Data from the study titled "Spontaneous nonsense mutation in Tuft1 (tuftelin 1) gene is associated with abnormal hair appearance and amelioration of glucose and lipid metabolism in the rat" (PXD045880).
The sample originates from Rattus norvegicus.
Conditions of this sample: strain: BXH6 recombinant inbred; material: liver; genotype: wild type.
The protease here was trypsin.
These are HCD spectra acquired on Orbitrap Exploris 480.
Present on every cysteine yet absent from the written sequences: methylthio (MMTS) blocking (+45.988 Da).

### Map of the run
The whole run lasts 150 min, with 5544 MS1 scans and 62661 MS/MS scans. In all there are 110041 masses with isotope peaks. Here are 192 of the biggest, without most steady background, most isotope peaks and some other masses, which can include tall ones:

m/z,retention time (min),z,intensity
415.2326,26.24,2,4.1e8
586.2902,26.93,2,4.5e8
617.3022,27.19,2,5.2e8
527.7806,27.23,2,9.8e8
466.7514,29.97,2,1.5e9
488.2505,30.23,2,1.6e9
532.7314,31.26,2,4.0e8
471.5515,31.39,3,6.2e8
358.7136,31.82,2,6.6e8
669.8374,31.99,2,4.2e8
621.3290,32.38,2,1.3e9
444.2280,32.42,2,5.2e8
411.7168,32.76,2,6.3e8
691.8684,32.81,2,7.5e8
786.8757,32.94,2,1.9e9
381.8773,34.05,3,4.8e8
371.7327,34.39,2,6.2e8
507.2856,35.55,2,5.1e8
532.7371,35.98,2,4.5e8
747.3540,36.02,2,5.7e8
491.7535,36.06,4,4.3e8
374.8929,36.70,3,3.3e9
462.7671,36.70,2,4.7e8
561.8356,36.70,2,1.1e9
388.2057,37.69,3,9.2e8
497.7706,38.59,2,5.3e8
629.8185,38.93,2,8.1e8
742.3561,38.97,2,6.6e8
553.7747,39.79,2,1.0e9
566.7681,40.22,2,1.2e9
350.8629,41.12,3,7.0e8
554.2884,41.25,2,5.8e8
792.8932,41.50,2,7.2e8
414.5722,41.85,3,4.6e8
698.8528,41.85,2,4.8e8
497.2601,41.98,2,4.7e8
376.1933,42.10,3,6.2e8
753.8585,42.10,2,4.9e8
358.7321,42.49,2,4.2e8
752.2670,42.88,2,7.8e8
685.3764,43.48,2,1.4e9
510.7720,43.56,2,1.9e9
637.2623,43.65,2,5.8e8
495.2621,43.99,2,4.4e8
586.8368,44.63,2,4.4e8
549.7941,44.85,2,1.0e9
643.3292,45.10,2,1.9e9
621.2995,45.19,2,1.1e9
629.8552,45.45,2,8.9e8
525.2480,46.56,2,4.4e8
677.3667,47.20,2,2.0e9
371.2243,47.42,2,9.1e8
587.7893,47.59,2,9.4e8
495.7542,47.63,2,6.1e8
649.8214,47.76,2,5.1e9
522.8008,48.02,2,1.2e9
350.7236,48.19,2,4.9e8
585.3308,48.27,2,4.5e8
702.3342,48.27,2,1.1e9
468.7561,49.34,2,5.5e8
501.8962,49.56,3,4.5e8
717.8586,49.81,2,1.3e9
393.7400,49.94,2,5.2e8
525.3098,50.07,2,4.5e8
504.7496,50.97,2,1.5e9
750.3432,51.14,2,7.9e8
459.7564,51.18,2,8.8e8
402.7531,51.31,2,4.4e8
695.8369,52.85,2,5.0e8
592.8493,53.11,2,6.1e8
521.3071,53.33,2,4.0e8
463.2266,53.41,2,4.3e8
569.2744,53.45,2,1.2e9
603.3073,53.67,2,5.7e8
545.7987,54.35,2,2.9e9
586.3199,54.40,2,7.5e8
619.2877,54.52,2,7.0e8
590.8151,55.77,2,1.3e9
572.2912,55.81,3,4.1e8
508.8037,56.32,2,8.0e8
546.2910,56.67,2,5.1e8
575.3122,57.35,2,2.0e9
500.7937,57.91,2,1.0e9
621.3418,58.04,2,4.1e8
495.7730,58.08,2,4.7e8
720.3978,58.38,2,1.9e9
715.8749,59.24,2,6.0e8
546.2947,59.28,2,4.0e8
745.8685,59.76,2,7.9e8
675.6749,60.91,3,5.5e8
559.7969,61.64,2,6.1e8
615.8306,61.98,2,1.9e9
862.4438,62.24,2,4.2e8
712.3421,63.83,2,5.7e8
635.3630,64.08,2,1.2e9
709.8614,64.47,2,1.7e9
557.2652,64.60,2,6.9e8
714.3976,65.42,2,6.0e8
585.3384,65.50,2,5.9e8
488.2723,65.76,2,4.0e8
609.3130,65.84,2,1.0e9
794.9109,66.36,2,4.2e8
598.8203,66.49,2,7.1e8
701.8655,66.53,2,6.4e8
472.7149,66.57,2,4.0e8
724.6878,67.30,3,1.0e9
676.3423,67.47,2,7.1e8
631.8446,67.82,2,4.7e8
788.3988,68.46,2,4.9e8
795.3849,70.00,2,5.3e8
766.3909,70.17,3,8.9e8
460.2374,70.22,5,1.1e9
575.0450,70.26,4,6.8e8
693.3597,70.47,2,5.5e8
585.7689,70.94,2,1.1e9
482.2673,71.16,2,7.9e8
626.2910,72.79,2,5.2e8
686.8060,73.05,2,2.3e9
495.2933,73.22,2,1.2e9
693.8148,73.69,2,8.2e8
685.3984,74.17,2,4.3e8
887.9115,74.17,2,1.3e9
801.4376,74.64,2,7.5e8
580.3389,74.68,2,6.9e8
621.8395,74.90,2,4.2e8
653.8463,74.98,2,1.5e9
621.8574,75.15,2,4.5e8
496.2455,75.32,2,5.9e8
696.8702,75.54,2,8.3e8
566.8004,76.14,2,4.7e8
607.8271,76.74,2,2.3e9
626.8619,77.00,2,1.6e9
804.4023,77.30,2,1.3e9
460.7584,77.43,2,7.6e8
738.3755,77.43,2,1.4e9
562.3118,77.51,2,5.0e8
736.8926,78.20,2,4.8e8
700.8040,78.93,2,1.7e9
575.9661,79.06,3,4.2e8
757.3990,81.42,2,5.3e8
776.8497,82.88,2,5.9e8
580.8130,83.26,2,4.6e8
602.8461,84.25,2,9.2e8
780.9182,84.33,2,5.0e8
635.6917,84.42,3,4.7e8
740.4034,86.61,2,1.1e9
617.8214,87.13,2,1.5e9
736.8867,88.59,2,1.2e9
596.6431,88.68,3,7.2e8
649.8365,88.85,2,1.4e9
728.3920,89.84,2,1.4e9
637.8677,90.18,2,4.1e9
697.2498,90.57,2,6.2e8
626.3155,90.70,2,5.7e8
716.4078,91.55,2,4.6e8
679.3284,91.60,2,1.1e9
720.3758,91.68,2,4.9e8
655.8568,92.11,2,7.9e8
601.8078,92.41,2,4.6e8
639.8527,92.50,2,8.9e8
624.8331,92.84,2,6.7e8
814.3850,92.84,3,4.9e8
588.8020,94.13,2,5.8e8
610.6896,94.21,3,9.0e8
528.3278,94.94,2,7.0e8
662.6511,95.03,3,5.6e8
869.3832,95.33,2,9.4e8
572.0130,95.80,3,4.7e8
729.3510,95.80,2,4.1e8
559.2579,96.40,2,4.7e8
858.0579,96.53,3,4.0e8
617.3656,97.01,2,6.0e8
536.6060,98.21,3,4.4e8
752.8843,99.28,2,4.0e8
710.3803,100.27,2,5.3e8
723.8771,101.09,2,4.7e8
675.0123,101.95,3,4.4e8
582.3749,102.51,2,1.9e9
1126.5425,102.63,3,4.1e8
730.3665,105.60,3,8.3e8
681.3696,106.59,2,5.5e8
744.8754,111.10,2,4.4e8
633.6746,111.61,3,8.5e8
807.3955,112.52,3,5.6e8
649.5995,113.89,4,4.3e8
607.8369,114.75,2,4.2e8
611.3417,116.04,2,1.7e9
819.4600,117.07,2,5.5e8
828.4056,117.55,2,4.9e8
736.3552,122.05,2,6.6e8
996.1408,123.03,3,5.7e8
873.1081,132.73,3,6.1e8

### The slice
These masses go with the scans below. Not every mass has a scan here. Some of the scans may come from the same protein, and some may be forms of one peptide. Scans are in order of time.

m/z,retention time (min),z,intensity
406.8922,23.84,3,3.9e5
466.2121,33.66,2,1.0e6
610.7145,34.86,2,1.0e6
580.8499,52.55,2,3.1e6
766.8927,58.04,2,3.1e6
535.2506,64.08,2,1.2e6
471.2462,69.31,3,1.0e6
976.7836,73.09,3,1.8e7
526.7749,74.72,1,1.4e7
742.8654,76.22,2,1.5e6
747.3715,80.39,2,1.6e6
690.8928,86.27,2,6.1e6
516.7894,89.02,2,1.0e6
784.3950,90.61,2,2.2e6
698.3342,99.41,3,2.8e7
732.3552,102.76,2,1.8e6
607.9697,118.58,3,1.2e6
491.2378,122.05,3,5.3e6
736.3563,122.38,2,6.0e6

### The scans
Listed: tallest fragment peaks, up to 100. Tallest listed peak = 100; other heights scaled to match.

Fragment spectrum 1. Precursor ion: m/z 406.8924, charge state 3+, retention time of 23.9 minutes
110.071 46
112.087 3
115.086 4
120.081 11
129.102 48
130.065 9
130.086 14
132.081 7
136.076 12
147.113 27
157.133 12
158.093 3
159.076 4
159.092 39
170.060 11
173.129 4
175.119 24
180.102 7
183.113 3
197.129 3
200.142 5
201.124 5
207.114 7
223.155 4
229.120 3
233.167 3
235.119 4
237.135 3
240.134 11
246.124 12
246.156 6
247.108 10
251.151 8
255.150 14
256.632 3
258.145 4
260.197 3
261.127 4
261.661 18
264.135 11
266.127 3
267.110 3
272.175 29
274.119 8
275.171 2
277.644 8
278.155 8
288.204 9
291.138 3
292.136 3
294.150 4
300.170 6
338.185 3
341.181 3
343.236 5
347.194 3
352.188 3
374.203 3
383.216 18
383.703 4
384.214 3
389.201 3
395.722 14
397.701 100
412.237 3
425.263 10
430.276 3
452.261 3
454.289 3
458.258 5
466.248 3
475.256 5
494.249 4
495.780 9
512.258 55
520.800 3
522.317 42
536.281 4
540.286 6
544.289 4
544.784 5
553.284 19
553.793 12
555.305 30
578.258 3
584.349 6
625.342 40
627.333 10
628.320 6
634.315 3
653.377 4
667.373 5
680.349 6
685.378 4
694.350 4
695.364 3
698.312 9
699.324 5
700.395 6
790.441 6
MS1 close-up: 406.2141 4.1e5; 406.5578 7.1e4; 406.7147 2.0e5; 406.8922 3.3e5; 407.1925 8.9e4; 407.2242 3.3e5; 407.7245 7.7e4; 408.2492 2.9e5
Assigned peaks:
* 147.113 = y1
* 275.171 = y2
* 412.237 = y3
* 540.286 = y4
* 653.377 = y5
* 790.441 = y6
* 395.722 = y6++
* 452.261 = y7++
* 495.780 = y8++
* 553.284 = y9++
* 229.120 = b2
* 129.102 = y1-H2O
* 130.086 = y1-NH3
* 258.145 = y2-NH3
* 544.289 = y9-H2O++
* 544.784 = y9-NH3++
* 201.124 = a2
* 110.071 = Imm-H
Proposed peptide: LDSLHLQHQK (confidence 0.99)
Protein: RGD1565685 protein (Cxhxorf38, B1WBZ6)

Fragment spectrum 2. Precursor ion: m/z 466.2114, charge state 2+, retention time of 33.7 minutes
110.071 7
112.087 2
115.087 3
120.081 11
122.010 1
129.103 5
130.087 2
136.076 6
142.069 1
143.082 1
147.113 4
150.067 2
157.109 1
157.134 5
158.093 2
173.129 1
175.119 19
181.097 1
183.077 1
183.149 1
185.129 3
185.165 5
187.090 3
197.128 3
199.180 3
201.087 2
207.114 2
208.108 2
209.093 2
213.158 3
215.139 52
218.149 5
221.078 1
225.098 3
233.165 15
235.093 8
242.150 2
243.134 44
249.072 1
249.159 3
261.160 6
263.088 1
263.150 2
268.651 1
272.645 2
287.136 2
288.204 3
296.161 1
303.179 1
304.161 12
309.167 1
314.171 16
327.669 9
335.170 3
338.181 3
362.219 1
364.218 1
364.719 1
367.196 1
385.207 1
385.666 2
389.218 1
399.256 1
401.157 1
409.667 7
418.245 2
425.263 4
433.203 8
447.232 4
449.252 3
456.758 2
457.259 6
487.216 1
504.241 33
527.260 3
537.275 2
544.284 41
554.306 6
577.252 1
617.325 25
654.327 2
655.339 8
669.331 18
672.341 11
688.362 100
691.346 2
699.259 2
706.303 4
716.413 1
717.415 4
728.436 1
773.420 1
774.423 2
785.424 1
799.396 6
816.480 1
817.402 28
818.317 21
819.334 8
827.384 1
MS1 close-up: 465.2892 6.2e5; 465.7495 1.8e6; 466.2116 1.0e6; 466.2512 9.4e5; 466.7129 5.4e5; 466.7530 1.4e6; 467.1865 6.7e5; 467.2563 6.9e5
Assigned peaks:
* 175.119 = y1
* 288.204 = y2
* 425.263 = y3
* 554.306 = y4
* 669.331 = y5
* 335.170 = y5++
* 409.667 = y6++
* 263.088 = b2
* 157.109 = y1-H2O
* 158.093 = y1-NH3
* 537.275 = y4-NH3
* 268.651 = y4-H2O++
* 401.157 = y6-NH3++
* 235.093 = a2
* 110.071 = Imm-H
* 112.087 = Imm-R-NH3
Proposed peptide: LCDEHLR (confidence 0.99)
Protein: Prospero homeobox 1 (Prox1, A0A8I6A8R7)

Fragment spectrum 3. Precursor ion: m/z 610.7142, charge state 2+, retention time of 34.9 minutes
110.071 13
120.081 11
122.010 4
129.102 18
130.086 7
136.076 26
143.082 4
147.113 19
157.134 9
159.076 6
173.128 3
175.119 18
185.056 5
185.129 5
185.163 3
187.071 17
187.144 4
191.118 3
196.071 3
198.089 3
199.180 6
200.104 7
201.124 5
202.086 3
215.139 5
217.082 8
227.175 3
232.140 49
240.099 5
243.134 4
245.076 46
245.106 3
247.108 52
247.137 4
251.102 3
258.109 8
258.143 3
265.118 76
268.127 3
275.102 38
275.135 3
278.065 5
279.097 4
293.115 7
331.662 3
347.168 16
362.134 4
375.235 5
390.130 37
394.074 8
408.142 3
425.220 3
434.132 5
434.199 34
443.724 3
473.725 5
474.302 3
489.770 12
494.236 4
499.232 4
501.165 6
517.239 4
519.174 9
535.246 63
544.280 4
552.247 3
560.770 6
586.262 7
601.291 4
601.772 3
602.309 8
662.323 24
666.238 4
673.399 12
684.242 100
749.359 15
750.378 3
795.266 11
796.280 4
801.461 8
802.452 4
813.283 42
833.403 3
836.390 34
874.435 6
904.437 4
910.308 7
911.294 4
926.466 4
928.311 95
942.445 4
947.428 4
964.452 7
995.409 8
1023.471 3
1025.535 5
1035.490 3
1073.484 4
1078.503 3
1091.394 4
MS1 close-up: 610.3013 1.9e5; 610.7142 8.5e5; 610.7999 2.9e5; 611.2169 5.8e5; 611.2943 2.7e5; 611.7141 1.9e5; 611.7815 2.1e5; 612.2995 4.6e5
Assigned peaks:
* 175.119 = y1
* 232.140 = y2
* 347.168 = y3
* 434.199 = y4
* 535.246 = y5
* 268.127 = y5++
* 684.242 = y6
* 813.283 = y7
* 928.311 = y8
* 293.115 = b2
* 408.142 = b3
* 517.239 = y5-H2O
* 666.238 = y6-H2O
* 795.266 = y7-H2O
* 910.308 = y8-H2O
* 911.294 = y8-NH3
* 275.102 = b2-H2O
* 390.130 = b3-H2O
* 519.174 = b4-H2O
* 265.118 = a2
* 217.082 = internal DE-CO
* 245.076 = internal DE
* 251.102 = internal YD-CO
* 279.097 = internal YD
* 394.074 = internal DEC
* 136.076 = Imm-Y
Proposed peptide: EYDECTSDGR (confidence 0.99)
Protein: Protein sel-1 homolog 1 (Sel1l, Q80Z70)

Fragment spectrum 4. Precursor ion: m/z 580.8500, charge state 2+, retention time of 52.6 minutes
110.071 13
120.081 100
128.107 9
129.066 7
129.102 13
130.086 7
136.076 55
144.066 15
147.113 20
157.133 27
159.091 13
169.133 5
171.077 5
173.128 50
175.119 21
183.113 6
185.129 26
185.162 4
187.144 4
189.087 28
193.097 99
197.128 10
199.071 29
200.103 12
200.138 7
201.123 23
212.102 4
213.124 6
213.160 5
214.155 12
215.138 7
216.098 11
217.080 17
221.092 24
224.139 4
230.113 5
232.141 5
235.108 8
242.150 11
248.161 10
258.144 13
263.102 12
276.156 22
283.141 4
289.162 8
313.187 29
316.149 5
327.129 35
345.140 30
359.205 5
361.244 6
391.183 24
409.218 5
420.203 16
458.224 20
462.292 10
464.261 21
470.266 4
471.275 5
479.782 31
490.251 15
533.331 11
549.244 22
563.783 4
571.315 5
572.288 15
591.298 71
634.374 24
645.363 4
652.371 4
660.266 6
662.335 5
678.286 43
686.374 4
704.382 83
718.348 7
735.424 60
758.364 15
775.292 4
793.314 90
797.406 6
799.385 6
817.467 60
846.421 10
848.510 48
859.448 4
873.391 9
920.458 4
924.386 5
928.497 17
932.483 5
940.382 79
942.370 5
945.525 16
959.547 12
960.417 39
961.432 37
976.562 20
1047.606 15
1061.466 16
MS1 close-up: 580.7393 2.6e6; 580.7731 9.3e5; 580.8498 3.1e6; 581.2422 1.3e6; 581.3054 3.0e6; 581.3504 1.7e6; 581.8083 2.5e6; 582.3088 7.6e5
Assigned peaks:
* 147.113 = y1
* 248.161 = y2
* 361.244 = y3
* 462.292 = y4
* 533.331 = y5
* 634.374 = y6
* 735.424 = y7
* 848.510 = y8
* 976.562 = y9
* 1047.606 = y10
* 185.129 = b2
* 313.187 = b3
* 129.102 = y1-H2O
* 130.086 = y1-NH3
* 959.547 = y9-NH3
* 479.782 = y9-H2O++
* 157.133 = a2
Proposed peptide: LAQLTTATLTK (confidence 0.99)
Protein: Vacuolar protein sorting 13 homolog A (Vps13a, A0A8I5ZVN0)
Probable second peptide in the scan: GYFDEEMNR (2+, m/z 580.74): y1 175.119, b2 221.092, y2 289.162, y3 420.203, y4 549.244, y5 678.286, y6 793.314, y7 940.382

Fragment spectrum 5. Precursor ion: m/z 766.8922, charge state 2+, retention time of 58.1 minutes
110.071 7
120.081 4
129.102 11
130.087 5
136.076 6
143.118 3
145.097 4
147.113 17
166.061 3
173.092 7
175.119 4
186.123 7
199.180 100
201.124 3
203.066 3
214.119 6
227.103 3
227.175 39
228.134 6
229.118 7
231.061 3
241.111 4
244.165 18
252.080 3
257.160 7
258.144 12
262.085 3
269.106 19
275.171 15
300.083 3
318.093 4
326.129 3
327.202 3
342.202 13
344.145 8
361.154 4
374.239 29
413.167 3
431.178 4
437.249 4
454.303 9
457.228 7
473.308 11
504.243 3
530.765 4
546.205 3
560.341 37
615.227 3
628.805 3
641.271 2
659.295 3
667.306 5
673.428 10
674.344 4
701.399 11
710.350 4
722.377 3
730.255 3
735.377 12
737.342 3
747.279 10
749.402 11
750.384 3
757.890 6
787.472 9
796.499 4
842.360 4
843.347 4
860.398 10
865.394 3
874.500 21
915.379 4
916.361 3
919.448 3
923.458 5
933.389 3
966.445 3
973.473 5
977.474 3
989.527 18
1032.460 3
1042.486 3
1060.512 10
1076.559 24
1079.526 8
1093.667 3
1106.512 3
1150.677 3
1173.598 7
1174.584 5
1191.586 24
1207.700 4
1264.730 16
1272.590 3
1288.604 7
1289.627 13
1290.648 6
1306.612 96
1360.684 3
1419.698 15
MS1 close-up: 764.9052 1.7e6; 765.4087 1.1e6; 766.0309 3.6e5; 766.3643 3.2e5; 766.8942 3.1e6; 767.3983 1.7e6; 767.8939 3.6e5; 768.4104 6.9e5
Assigned peaks:
* 147.113 = y1
* 275.171 = y2
* 374.239 = y3
* 473.308 = y4
* 560.341 = y5
* 673.428 = y6
* 787.472 = y7
* 874.500 = y8
* 989.527 = y9
* 1076.559 = y10
* 1191.586 = y11
* 1306.612 = y12
* 1419.698 = y13
* 710.350 = y13++
* 227.175 = b2
* 342.202 = b3
* 457.228 = b4
* 659.295 = b6
* 129.102 = y1-H2O
* 130.087 = y1-NH3
* 257.160 = y2-H2O
* 258.144 = y2-NH3
* 1288.604 = y12-H2O
* 842.360 = b8-H2O
* 199.180 = a2
* 757.890 = precursor-H2O++
* 201.124 = internal IS
* 203.066 = internal DS
* 228.134 = internal NI
* 229.118 = internal LD
* 231.061 = internal DD
* 300.083 = internal DDS-H2O
* 318.093 = internal DDS
* 327.202 = internal VVQ
* 344.145 = internal LDD
* 431.178 = internal LDDS
Proposed peptide: ILDDSDSNISVVQK (confidence 0.99)
Protein: E3 SUMO-protein ligase RanBP2 (Ranbp2, A0A8I5YC36)
Probable second peptide in the scan: MHGGGPTVTAGLPLPK (2+, m/z 766.92): y2 244.165, b2 269.106, b3 326.129, y4 454.303, b8 737.342, y8 796.499, b11 966.445, b12 1079.526, y11 1093.667, y12 1150.677, y13 1207.700, y14 1264.730

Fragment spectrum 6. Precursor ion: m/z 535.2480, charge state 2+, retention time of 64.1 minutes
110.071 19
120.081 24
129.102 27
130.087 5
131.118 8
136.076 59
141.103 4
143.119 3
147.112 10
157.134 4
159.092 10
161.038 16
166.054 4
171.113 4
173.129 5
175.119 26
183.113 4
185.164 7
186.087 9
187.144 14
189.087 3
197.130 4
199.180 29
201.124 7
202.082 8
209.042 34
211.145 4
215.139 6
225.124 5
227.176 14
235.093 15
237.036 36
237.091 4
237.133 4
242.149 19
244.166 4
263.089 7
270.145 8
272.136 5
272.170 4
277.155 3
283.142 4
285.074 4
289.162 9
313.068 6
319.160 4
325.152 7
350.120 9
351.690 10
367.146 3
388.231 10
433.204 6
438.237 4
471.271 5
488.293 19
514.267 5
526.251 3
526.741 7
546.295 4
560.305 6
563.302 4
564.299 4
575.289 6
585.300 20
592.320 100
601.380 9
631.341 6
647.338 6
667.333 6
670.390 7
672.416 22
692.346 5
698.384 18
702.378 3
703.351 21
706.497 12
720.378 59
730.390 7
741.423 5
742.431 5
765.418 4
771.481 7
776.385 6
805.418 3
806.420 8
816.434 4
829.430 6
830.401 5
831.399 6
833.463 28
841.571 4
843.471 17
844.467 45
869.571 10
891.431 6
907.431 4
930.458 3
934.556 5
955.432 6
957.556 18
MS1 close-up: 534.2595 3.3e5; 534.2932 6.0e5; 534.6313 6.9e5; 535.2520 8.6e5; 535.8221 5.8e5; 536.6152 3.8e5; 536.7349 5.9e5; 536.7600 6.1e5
Assigned peaks:
* 175.119 = y1
* 289.162 = y2
* 388.231 = y3
* 592.320 = y5
* 720.378 = y6
* 833.463 = y7
* 237.036 = b2
* 350.120 = b3
* 272.136 = y2-NH3
* 575.289 = y5-NH3
* 703.351 = y6-NH3
* 816.434 = y7-NH3
* 209.042 = a2
* 526.741 = precursor-NH3++
* 120.081 = Imm-F
Proposed peptide: SCLQGFVNR (confidence 0.99)
Protein: RGD1565685 protein (Cxhxorf38, B1WBZ6)

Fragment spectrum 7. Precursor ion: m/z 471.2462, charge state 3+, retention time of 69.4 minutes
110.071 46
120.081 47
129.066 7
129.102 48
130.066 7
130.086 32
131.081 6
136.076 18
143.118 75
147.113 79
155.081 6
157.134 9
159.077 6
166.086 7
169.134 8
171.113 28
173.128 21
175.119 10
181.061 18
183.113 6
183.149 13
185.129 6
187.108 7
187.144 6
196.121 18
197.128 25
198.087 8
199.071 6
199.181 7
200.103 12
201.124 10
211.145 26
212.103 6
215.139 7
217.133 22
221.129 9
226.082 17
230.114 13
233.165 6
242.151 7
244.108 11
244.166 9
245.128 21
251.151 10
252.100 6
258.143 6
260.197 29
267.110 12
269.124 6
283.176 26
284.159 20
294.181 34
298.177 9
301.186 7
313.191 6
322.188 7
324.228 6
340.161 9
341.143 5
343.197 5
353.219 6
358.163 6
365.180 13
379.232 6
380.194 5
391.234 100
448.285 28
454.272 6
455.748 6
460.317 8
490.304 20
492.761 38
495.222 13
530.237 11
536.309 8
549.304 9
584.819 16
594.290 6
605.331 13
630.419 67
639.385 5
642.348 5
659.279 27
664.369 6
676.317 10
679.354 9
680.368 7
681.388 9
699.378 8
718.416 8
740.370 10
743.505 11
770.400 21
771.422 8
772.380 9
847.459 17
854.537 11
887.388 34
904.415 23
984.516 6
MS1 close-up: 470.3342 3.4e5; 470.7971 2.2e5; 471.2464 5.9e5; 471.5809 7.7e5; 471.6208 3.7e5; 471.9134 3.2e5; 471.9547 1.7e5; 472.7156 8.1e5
Assigned peaks:
* 147.113 = y1
* 294.181 = y2
* 391.234 = y3
* 196.121 = y3++
* 490.304 = y4
* 605.331 = y5
* 718.416 = y6
* 847.459 = y7
* 984.516 = y8
* 492.761 = y8++
* 549.304 = y9++
* 584.819 = y10++
* 129.102 = y1-H2O
* 130.086 = y1-NH3
* 226.082 = b2-H2O
* 904.415 = b8-H2O
* 322.188 = internal ALH
* 358.163 = internal ELD
* 380.194 = internal LHE
* 495.222 = internal HELD
* 110.071 = Imm-H
* 120.081 = Imm-F
Proposed peptide: ENALHELDVPFK (confidence 0.99)
Protein: Vacuolar protein sorting 13 homolog A (Vps13a, A0A8I5ZVN0)

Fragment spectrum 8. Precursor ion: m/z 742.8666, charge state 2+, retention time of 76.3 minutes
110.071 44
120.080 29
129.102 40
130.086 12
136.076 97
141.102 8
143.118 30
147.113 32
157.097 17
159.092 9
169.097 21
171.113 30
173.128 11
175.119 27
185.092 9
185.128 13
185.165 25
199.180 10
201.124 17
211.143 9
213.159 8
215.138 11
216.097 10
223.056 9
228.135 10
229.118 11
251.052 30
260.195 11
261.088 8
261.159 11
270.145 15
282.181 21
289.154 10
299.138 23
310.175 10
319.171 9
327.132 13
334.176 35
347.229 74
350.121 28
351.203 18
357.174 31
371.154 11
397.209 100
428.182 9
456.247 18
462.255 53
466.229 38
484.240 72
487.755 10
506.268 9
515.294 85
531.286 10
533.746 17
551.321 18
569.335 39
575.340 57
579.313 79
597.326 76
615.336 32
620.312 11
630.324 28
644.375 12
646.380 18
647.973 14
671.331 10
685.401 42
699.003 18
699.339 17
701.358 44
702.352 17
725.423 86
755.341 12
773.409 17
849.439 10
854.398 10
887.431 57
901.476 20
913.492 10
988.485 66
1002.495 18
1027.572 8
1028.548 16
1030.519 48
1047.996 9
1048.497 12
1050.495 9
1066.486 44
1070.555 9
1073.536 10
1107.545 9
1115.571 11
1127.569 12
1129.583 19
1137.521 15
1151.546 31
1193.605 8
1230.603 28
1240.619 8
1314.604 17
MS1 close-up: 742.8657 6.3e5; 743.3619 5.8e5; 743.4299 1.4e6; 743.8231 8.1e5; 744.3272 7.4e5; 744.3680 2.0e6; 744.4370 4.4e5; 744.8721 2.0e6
Assigned peaks:
* 175.119 = y1
* 319.171 = y3
* 515.294 = y5
* 630.324 = y6
* 701.358 = y7
* 887.431 = y8
* 988.485 = y9
* 1151.546 = y10
* 1314.604 = y11
* 171.113 = b2
* 334.176 = b3
* 143.118 = a2
* 428.182 = internal YYT
* 136.076 = Imm-Y
* 159.092 = Imm-W
Proposed peptide: AVYYTWADPVGSR (confidence 0.99)
Protein: Vacuolar protein sorting 13 homolog A (Vps13a, A0A8I5ZVN0)
Probable second peptide in the scan: TCVAPDVFAENM(ox)K (2+, m/z 743.83): y1 147.113, b2 251.052, b3 350.121, y6 755.341, y9 1066.486, y10 1137.521

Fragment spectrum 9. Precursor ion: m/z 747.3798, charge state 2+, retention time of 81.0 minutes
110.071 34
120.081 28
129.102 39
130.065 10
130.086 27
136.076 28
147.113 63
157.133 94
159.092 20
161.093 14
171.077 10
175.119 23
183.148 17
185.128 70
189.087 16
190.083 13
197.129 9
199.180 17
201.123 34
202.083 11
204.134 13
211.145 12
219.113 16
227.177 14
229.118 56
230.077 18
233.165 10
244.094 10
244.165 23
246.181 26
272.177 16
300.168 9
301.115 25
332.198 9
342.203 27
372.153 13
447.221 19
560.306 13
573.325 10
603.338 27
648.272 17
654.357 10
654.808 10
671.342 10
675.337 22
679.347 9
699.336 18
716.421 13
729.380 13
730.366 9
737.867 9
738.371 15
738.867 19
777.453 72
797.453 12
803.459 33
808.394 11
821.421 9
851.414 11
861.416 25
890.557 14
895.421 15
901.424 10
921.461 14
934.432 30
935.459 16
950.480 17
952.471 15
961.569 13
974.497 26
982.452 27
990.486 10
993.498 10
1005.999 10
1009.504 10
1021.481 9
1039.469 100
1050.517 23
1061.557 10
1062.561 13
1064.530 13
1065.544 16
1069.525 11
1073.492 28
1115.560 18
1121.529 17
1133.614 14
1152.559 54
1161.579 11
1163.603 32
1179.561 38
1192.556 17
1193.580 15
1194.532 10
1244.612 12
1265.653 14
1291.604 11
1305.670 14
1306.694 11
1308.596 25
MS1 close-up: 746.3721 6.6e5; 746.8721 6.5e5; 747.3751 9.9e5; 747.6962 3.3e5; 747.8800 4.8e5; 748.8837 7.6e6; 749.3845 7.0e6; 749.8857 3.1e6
Assigned peaks:
* 175.119 = y1
* 679.347 = y5
* 808.394 = y6
* 895.421 = y7
* 982.452 = y8
* 1039.469 = y9
* 1152.559 = y10
* 1265.653 = y11
* 229.118 = b2
* 342.203 = b3
* 1021.481 = y9-H2O
* 201.123 = a2
* 738.371 = precursor-H2O++
* 738.867 = precursor-NH3++
* 120.081 = Imm-F
Proposed peptide: EVILGSSEEDFIR (confidence 0.98)
Protein: 1-phosphatidylinositol 3-phosphate 5-kinase (Pikfyve, A0A8I5YBG1)

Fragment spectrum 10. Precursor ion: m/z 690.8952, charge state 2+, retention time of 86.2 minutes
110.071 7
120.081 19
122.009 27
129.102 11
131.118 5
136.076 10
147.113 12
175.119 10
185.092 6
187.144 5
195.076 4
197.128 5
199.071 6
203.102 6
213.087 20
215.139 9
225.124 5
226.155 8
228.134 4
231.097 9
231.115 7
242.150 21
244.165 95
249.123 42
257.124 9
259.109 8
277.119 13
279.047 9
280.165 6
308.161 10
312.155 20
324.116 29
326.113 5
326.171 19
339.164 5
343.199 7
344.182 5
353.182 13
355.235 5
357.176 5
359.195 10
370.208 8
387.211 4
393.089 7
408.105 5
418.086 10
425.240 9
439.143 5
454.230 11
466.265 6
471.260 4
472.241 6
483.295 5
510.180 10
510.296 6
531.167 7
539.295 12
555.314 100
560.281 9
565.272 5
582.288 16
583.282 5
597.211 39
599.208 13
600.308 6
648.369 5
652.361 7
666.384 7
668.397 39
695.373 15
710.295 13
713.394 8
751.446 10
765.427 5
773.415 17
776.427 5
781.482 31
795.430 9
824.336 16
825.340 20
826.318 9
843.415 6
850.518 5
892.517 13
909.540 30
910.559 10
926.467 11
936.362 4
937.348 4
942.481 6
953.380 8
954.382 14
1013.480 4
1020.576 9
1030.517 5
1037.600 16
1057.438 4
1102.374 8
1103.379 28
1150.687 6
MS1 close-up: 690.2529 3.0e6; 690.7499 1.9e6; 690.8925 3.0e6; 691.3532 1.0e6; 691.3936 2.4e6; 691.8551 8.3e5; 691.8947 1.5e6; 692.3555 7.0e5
Assigned peaks:
* 147.113 = y1
* 244.165 = y2
* 359.195 = y3
* 555.314 = y5
* 668.397 = y6
* 781.482 = y7
* 909.540 = y8
* 1037.600 = y9
* 1150.687 = y10
* 231.097 = b2
* 344.182 = b3
* 472.241 = b4
* 129.102 = y1-H2O
* 226.155 = y2-H2O
* 892.517 = y8-NH3
* 1020.576 = y9-NH3
* 510.296 = y9-H2O++
* 213.087 = b2-H2O
* 326.171 = b3-H2O
* 454.230 = b4-H2O
* 582.288 = b5-H2O
* 695.373 = b6-H2O
* 203.102 = a2
* 312.155 = internal PVD
* 343.199 = internal TLQ
* 355.235 = internal QLL
* 370.208 = internal LQQ
* 425.240 = internal LPVD
* 471.260 = internal TLQQ
* 483.295 = internal LQQL
Proposed peptide: ETLQQLLPVDPK (confidence 0.99)
Protein: Trans-Golgi network integral membrane protein TGN38 (Ttgn1, P19814)
Probable second peptide in the scan: EFCENLSADCR (2+, m/z 689.75): y1 175.119, b2 277.119, y2 324.116, y3 439.143, y4 510.180, y5 597.211, y6 710.295, y7 824.336, y8 953.380, y9 1102.374

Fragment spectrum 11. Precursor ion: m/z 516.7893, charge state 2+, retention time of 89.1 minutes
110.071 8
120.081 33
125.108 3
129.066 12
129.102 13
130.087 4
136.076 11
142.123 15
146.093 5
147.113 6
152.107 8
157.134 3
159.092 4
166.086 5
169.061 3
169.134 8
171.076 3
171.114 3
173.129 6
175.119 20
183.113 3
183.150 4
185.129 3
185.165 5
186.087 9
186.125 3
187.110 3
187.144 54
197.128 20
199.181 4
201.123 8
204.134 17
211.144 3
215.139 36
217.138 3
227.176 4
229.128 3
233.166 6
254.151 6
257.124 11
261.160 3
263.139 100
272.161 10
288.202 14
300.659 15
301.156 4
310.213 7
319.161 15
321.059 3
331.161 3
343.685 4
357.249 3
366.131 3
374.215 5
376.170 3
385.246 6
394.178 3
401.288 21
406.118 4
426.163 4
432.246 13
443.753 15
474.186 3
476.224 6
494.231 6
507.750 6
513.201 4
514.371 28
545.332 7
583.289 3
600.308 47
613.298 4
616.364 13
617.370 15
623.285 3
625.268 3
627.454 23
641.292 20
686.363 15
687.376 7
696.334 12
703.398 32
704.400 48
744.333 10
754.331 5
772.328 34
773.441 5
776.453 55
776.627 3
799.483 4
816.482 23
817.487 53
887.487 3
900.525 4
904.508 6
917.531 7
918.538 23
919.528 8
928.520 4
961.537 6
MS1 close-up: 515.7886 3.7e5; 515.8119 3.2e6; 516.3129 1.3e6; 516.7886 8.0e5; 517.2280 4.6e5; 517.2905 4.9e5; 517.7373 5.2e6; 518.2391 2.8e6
Assigned peaks:
* 175.119 = y1
* 288.202 = y2
* 401.288 = y3
* 514.371 = y4
* 627.454 = y5
* 776.453 = y6
* 904.508 = y7
* 961.537 = y8
* 129.066 = b2
* 257.124 = b3
* 406.118 = b4
* 887.487 = y7-NH3
* 229.128 = a3
Proposed peptide: AGQCLLLLR (confidence 0.99)
Protein: RGD1565685 protein (Cxhxorf38, B1WBZ6)
Probable second peptide in the scan: LTLSALLDGK (2+, m/z 515.81): y1 147.113, y2 204.134, b2 215.139, y3 319.161, y4 432.246, y5 545.332, y6 616.364, y7 703.398, y8 816.482, y9 917.531

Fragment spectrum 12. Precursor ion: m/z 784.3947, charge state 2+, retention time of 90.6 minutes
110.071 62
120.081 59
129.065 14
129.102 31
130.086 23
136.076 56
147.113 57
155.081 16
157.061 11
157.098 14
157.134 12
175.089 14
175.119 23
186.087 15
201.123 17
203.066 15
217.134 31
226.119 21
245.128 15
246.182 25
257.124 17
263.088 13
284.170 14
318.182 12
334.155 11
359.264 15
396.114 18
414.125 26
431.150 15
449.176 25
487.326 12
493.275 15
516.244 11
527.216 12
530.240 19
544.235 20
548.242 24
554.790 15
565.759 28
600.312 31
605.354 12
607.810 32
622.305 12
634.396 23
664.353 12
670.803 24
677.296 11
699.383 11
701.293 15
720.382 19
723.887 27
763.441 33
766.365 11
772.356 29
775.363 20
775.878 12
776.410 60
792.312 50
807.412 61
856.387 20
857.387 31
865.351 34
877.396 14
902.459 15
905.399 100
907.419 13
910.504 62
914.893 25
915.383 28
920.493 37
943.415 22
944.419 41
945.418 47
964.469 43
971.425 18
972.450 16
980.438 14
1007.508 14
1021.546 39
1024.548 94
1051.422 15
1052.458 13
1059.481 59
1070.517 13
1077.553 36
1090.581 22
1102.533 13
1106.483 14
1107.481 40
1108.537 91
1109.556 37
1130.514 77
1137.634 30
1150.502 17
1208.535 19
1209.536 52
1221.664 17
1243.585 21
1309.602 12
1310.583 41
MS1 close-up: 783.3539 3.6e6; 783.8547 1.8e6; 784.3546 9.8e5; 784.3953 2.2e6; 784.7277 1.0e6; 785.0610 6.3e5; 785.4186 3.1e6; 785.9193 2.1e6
Assigned peaks:
* 147.113 = y1
* 246.182 = y2
* 359.264 = y3
* 487.326 = y4
* 634.396 = y5
* 763.441 = y6
* 910.504 = y7
* 1024.548 = y8
* 1137.634 = y9
* 203.066 = b2
* 431.150 = b5
* 544.235 = b6
* 1209.536 = b11
* 129.102 = y1-H2O
* 130.086 = y1-NH3
* 1007.508 = y8-NH3
* 414.125 = b5-NH3
* 527.216 = b6-NH3
* 516.244 = a6
* 775.878 = precursor-NH3++
* 120.081 = Imm-F
Proposed peptide: SDGGNLNFEFQIVK (confidence 0.99)
Protein: E3 SUMO-protein ligase RanBP2 (Ranbp2, A0A8I5YC36)

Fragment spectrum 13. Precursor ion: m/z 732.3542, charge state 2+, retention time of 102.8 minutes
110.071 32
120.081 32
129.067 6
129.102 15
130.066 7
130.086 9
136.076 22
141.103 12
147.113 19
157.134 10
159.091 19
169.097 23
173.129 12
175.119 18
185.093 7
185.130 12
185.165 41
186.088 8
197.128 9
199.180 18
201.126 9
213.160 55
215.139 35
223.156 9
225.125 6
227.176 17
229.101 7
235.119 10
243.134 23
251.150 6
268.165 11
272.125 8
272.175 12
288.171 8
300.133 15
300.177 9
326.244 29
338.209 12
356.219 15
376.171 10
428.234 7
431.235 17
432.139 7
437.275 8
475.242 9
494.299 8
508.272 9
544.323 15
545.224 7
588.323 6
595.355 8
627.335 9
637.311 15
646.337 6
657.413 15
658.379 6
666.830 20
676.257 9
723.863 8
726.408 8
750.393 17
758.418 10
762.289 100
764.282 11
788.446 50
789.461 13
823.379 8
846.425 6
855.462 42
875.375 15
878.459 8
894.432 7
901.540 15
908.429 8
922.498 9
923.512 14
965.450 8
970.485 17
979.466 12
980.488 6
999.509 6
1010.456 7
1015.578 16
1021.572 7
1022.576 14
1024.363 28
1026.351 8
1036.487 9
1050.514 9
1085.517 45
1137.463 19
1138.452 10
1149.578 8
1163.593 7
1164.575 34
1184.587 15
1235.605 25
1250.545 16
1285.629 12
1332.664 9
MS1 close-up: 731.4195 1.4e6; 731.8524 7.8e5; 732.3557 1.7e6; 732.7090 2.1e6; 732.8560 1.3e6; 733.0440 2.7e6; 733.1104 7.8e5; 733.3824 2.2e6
Assigned peaks:
* 175.119 = y1
* 431.235 = y4
* 544.323 = y5
* 657.413 = y6
* 788.446 = y7
* 901.540 = y8
* 1015.578 = y9
* 1164.575 = y10
* 1235.605 = y11
* 1332.664 = y12
* 666.830 = y12++
* 229.101 = b2
* 300.133 = b3
* 676.257 = b6
Proposed peptide: MPACNIMLLGAQR (confidence 0.99)
Protein: U4/U6 small nuclear ribonucleoprotein Prp31 (Prpf31, A6KS26)

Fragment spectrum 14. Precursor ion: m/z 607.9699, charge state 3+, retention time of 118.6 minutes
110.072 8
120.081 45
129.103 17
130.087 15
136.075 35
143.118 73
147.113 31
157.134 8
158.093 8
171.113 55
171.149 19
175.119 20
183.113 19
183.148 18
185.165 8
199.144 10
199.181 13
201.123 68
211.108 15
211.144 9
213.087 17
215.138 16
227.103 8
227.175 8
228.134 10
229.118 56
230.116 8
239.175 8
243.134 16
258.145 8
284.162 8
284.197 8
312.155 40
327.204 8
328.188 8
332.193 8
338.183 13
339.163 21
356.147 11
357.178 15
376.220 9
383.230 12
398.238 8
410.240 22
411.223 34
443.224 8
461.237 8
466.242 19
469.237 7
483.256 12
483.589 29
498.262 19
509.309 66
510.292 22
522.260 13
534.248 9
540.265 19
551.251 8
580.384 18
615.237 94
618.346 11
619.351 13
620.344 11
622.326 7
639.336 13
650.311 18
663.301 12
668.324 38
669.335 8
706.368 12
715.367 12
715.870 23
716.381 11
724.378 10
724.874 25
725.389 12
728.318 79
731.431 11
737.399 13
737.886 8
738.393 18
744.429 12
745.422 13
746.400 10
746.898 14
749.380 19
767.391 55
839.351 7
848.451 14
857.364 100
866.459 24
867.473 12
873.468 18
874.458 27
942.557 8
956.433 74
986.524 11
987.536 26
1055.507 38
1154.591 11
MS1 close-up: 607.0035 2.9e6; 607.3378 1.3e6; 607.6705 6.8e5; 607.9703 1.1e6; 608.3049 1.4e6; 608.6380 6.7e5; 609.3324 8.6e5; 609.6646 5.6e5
Assigned peaks:
* 175.119 = y1
* 338.183 = y2
* 466.242 = y3
* 615.237 = y4
* 728.318 = y5
* 857.364 = y6
* 956.433 = y7
* 1055.507 = y8
* 229.118 = b2
* 357.178 = b3
* 668.324 = b6
* 767.391 = b7
* 866.459 = b8
* 158.093 = y1-NH3
* 356.147 = y5-NH3++
* 839.351 = y6-H2O
* 211.108 = b2-H2O
* 339.163 = b3-H2O
* 551.251 = b5-H2O
* 650.311 = b6-H2O
* 749.380 = b7-H2O
* 848.451 = b8-H2O
* 201.123 = a2
* 171.149 = internal VV-CO
* 199.144 = internal VV
* 213.087 = internal PD
* 215.138 = internal EL-CO
* 228.134 = internal VQ
* 243.134 = internal EL
* 312.155 = internal PDV
* 328.188 = internal VVE
* 411.223 = internal PDVV
* 510.292 = internal PDVVV
* 136.075 = Imm-Y
Proposed peptide: EVQPDVVVVELCQYR (confidence 0.99)
Protein: TraB domain containing (Trabd, A0ABK0M1Y9)

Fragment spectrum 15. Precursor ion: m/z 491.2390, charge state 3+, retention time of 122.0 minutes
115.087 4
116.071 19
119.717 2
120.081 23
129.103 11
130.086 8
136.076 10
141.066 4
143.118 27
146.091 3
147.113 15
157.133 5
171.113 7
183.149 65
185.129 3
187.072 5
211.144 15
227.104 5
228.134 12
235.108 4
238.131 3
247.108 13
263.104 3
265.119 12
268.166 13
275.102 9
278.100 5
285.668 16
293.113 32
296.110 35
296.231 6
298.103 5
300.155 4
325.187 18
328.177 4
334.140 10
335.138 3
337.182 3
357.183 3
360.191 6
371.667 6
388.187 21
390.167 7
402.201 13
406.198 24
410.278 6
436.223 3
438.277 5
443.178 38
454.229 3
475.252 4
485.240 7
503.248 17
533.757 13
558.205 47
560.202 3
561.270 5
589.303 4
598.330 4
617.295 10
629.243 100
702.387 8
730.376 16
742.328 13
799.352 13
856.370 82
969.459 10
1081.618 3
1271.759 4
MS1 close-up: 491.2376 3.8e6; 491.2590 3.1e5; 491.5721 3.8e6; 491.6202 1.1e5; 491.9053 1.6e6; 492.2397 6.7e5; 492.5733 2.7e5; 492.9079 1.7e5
Assigned peaks:
* 147.113 = y1
* 296.110 = y2
* 443.178 = y3
* 558.205 = y4
* 629.243 = y5
* 742.328 = y6
* 371.667 = y6++
* 799.352 = y7
* 856.370 = y8
* 969.459 = y9
* 533.757 = y10++
* 293.113 = b2
* 406.198 = b3
* 503.248 = b4
* 730.376 = b7
* 129.103 = y1-H2O
* 130.086 = y1-NH3
* 278.100 = y2-H2O
* 275.102 = b2-H2O
* 388.187 = b3-H2O
* 598.330 = b5-H2O
* 265.119 = a2
* 475.252 = a4
* 702.387 = a7
* 143.118 = internal IG-CO
* 157.133 = internal LA-CO
* 171.113 = internal IG
* 183.149 = internal LP-CO
* 185.129 = internal LA
* 187.072 = internal AD
* 211.144 = internal LP
* 228.134 = internal IGG
* 235.108 = internal DF-CO
* 263.104 = internal DF
* 268.166 = internal PIG
* 300.155 = internal LAD
* 325.187 = internal PIGG
* 334.140 = internal ADF
* 120.081 = Imm-F
* 136.076 = Imm-Y
Proposed peptide: EYLPIGGLADFCK (confidence 0.99)
Protein: Aspartate aminotransferase, mitochondrial (Got2, P00507)

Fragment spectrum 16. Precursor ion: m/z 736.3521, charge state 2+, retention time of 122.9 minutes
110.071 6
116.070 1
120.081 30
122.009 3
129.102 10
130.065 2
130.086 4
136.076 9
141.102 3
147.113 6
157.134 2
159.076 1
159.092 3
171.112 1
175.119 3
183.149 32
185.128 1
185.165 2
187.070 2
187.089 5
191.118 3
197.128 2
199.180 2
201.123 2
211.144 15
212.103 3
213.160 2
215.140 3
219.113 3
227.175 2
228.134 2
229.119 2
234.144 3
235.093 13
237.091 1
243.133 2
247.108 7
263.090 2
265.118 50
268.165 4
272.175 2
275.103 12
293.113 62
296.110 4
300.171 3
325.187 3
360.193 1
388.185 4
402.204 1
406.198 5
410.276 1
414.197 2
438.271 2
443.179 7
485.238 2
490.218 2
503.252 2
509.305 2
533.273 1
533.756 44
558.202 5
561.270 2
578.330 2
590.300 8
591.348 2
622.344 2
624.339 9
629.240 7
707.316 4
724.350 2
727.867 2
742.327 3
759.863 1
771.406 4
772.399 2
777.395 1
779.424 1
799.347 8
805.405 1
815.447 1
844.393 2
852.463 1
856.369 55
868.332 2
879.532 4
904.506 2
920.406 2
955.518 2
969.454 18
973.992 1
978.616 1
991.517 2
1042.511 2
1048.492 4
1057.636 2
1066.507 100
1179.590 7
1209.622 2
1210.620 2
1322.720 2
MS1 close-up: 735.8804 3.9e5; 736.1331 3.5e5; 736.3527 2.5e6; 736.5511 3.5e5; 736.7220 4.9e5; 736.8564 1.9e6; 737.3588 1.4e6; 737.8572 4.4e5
Same neutral mass as scan 15, in a different charge state. The peaks in common include scan 15's y3, y4, y5, y6, y7, y8, y9 and y10++.
Assigned peaks:
* 147.113 = y1
* 296.110 = y2
* 443.179 = y3
* 558.202 = y4
* 629.240 = y5
* 742.327 = y6
* 799.347 = y7
* 856.369 = y8
* 969.454 = y9
* 1066.507 = y10
* 533.756 = y10++
* 1179.590 = y11
* 590.300 = y11++
* 293.113 = b2
* 406.198 = b3
* 503.252 = b4
* 129.102 = y1-H2O
* 130.086 = y1-NH3
* 1048.492 = y10-H2O
* 275.103 = b2-H2O
* 388.185 = b3-H2O
* 265.118 = a2
* 157.134 = internal LA-CO
* 159.076 = internal AD-CO
* 171.112 = internal IG
* 183.149 = internal LP-CO
* 185.128 = internal LA
* 187.070 = internal AD
* 211.144 = internal LP
* 228.134 = internal IGG
* 268.165 = internal PIG
* 325.187 = internal PIGG
* 438.271 = internal PIGGL
* 509.305 = internal PIGGLA
* 120.081 = Imm-F
* 136.076 = Imm-Y
Proposed peptide: EYLPIGGLADFCK (confidence 0.99)
Protein: Aspartate aminotransferase, mitochondrial (Got2, P00507)

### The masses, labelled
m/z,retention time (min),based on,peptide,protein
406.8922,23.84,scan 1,LDSLHLQHQK,Cxhxorf38
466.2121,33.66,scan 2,LCDEHLR,Prox1
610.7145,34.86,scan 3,EYDECTSDGR,Sel1l
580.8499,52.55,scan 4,LAQLTTATLTK,Vps13a
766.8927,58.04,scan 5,ILDDSDSNISVVQK,Ranbp2
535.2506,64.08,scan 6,SCLQGFVNR,Cxhxorf38
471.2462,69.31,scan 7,ENALHELDVPFK,Vps13a
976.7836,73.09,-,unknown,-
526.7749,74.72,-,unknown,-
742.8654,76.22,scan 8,AVYYTWADPVGSR,Vps13a
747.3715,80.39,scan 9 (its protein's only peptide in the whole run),EVILGSSEEDFIR,Pikfyve (rests on one peptide)
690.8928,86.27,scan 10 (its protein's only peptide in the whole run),ETLQQLLPVDPK,Ttgn1 (rests on one peptide)
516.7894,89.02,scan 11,AGQCLLLLR,Cxhxorf38
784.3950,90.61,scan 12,SDGGNLNFEFQIVK,Ranbp2
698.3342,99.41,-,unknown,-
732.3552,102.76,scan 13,MPACNIMLLGAQR,Prpf31
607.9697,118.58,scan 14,EVQPDVVVVELCQYR,Trabd
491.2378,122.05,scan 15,EYLPIGGLADFCK,Got2
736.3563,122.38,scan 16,EYLPIGGLADFCK,Got2

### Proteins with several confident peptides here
- Scans 1, 6 and 11: 3 peptides of RGD1565685 protein (Cxhxorf38, B1WBZ6). These scans cover residues 21-38 and 296-305 of its 320 residues.
- Scans 4, 7 and 8: 3 peptides of Vacuolar protein sorting 13 homolog A (Vps13a, A0A8I5ZVN0). These scans cover residues 45-56, 611-621 and 2535-2547 of its 3456 residues.
- Scans 5 and 12: 2 peptides of E3 SUMO-protein ligase RanBP2 (Ranbp2, A0A8I5YC36). These scans cover residues 721-734 and 1331-1344 of its 3114 residues.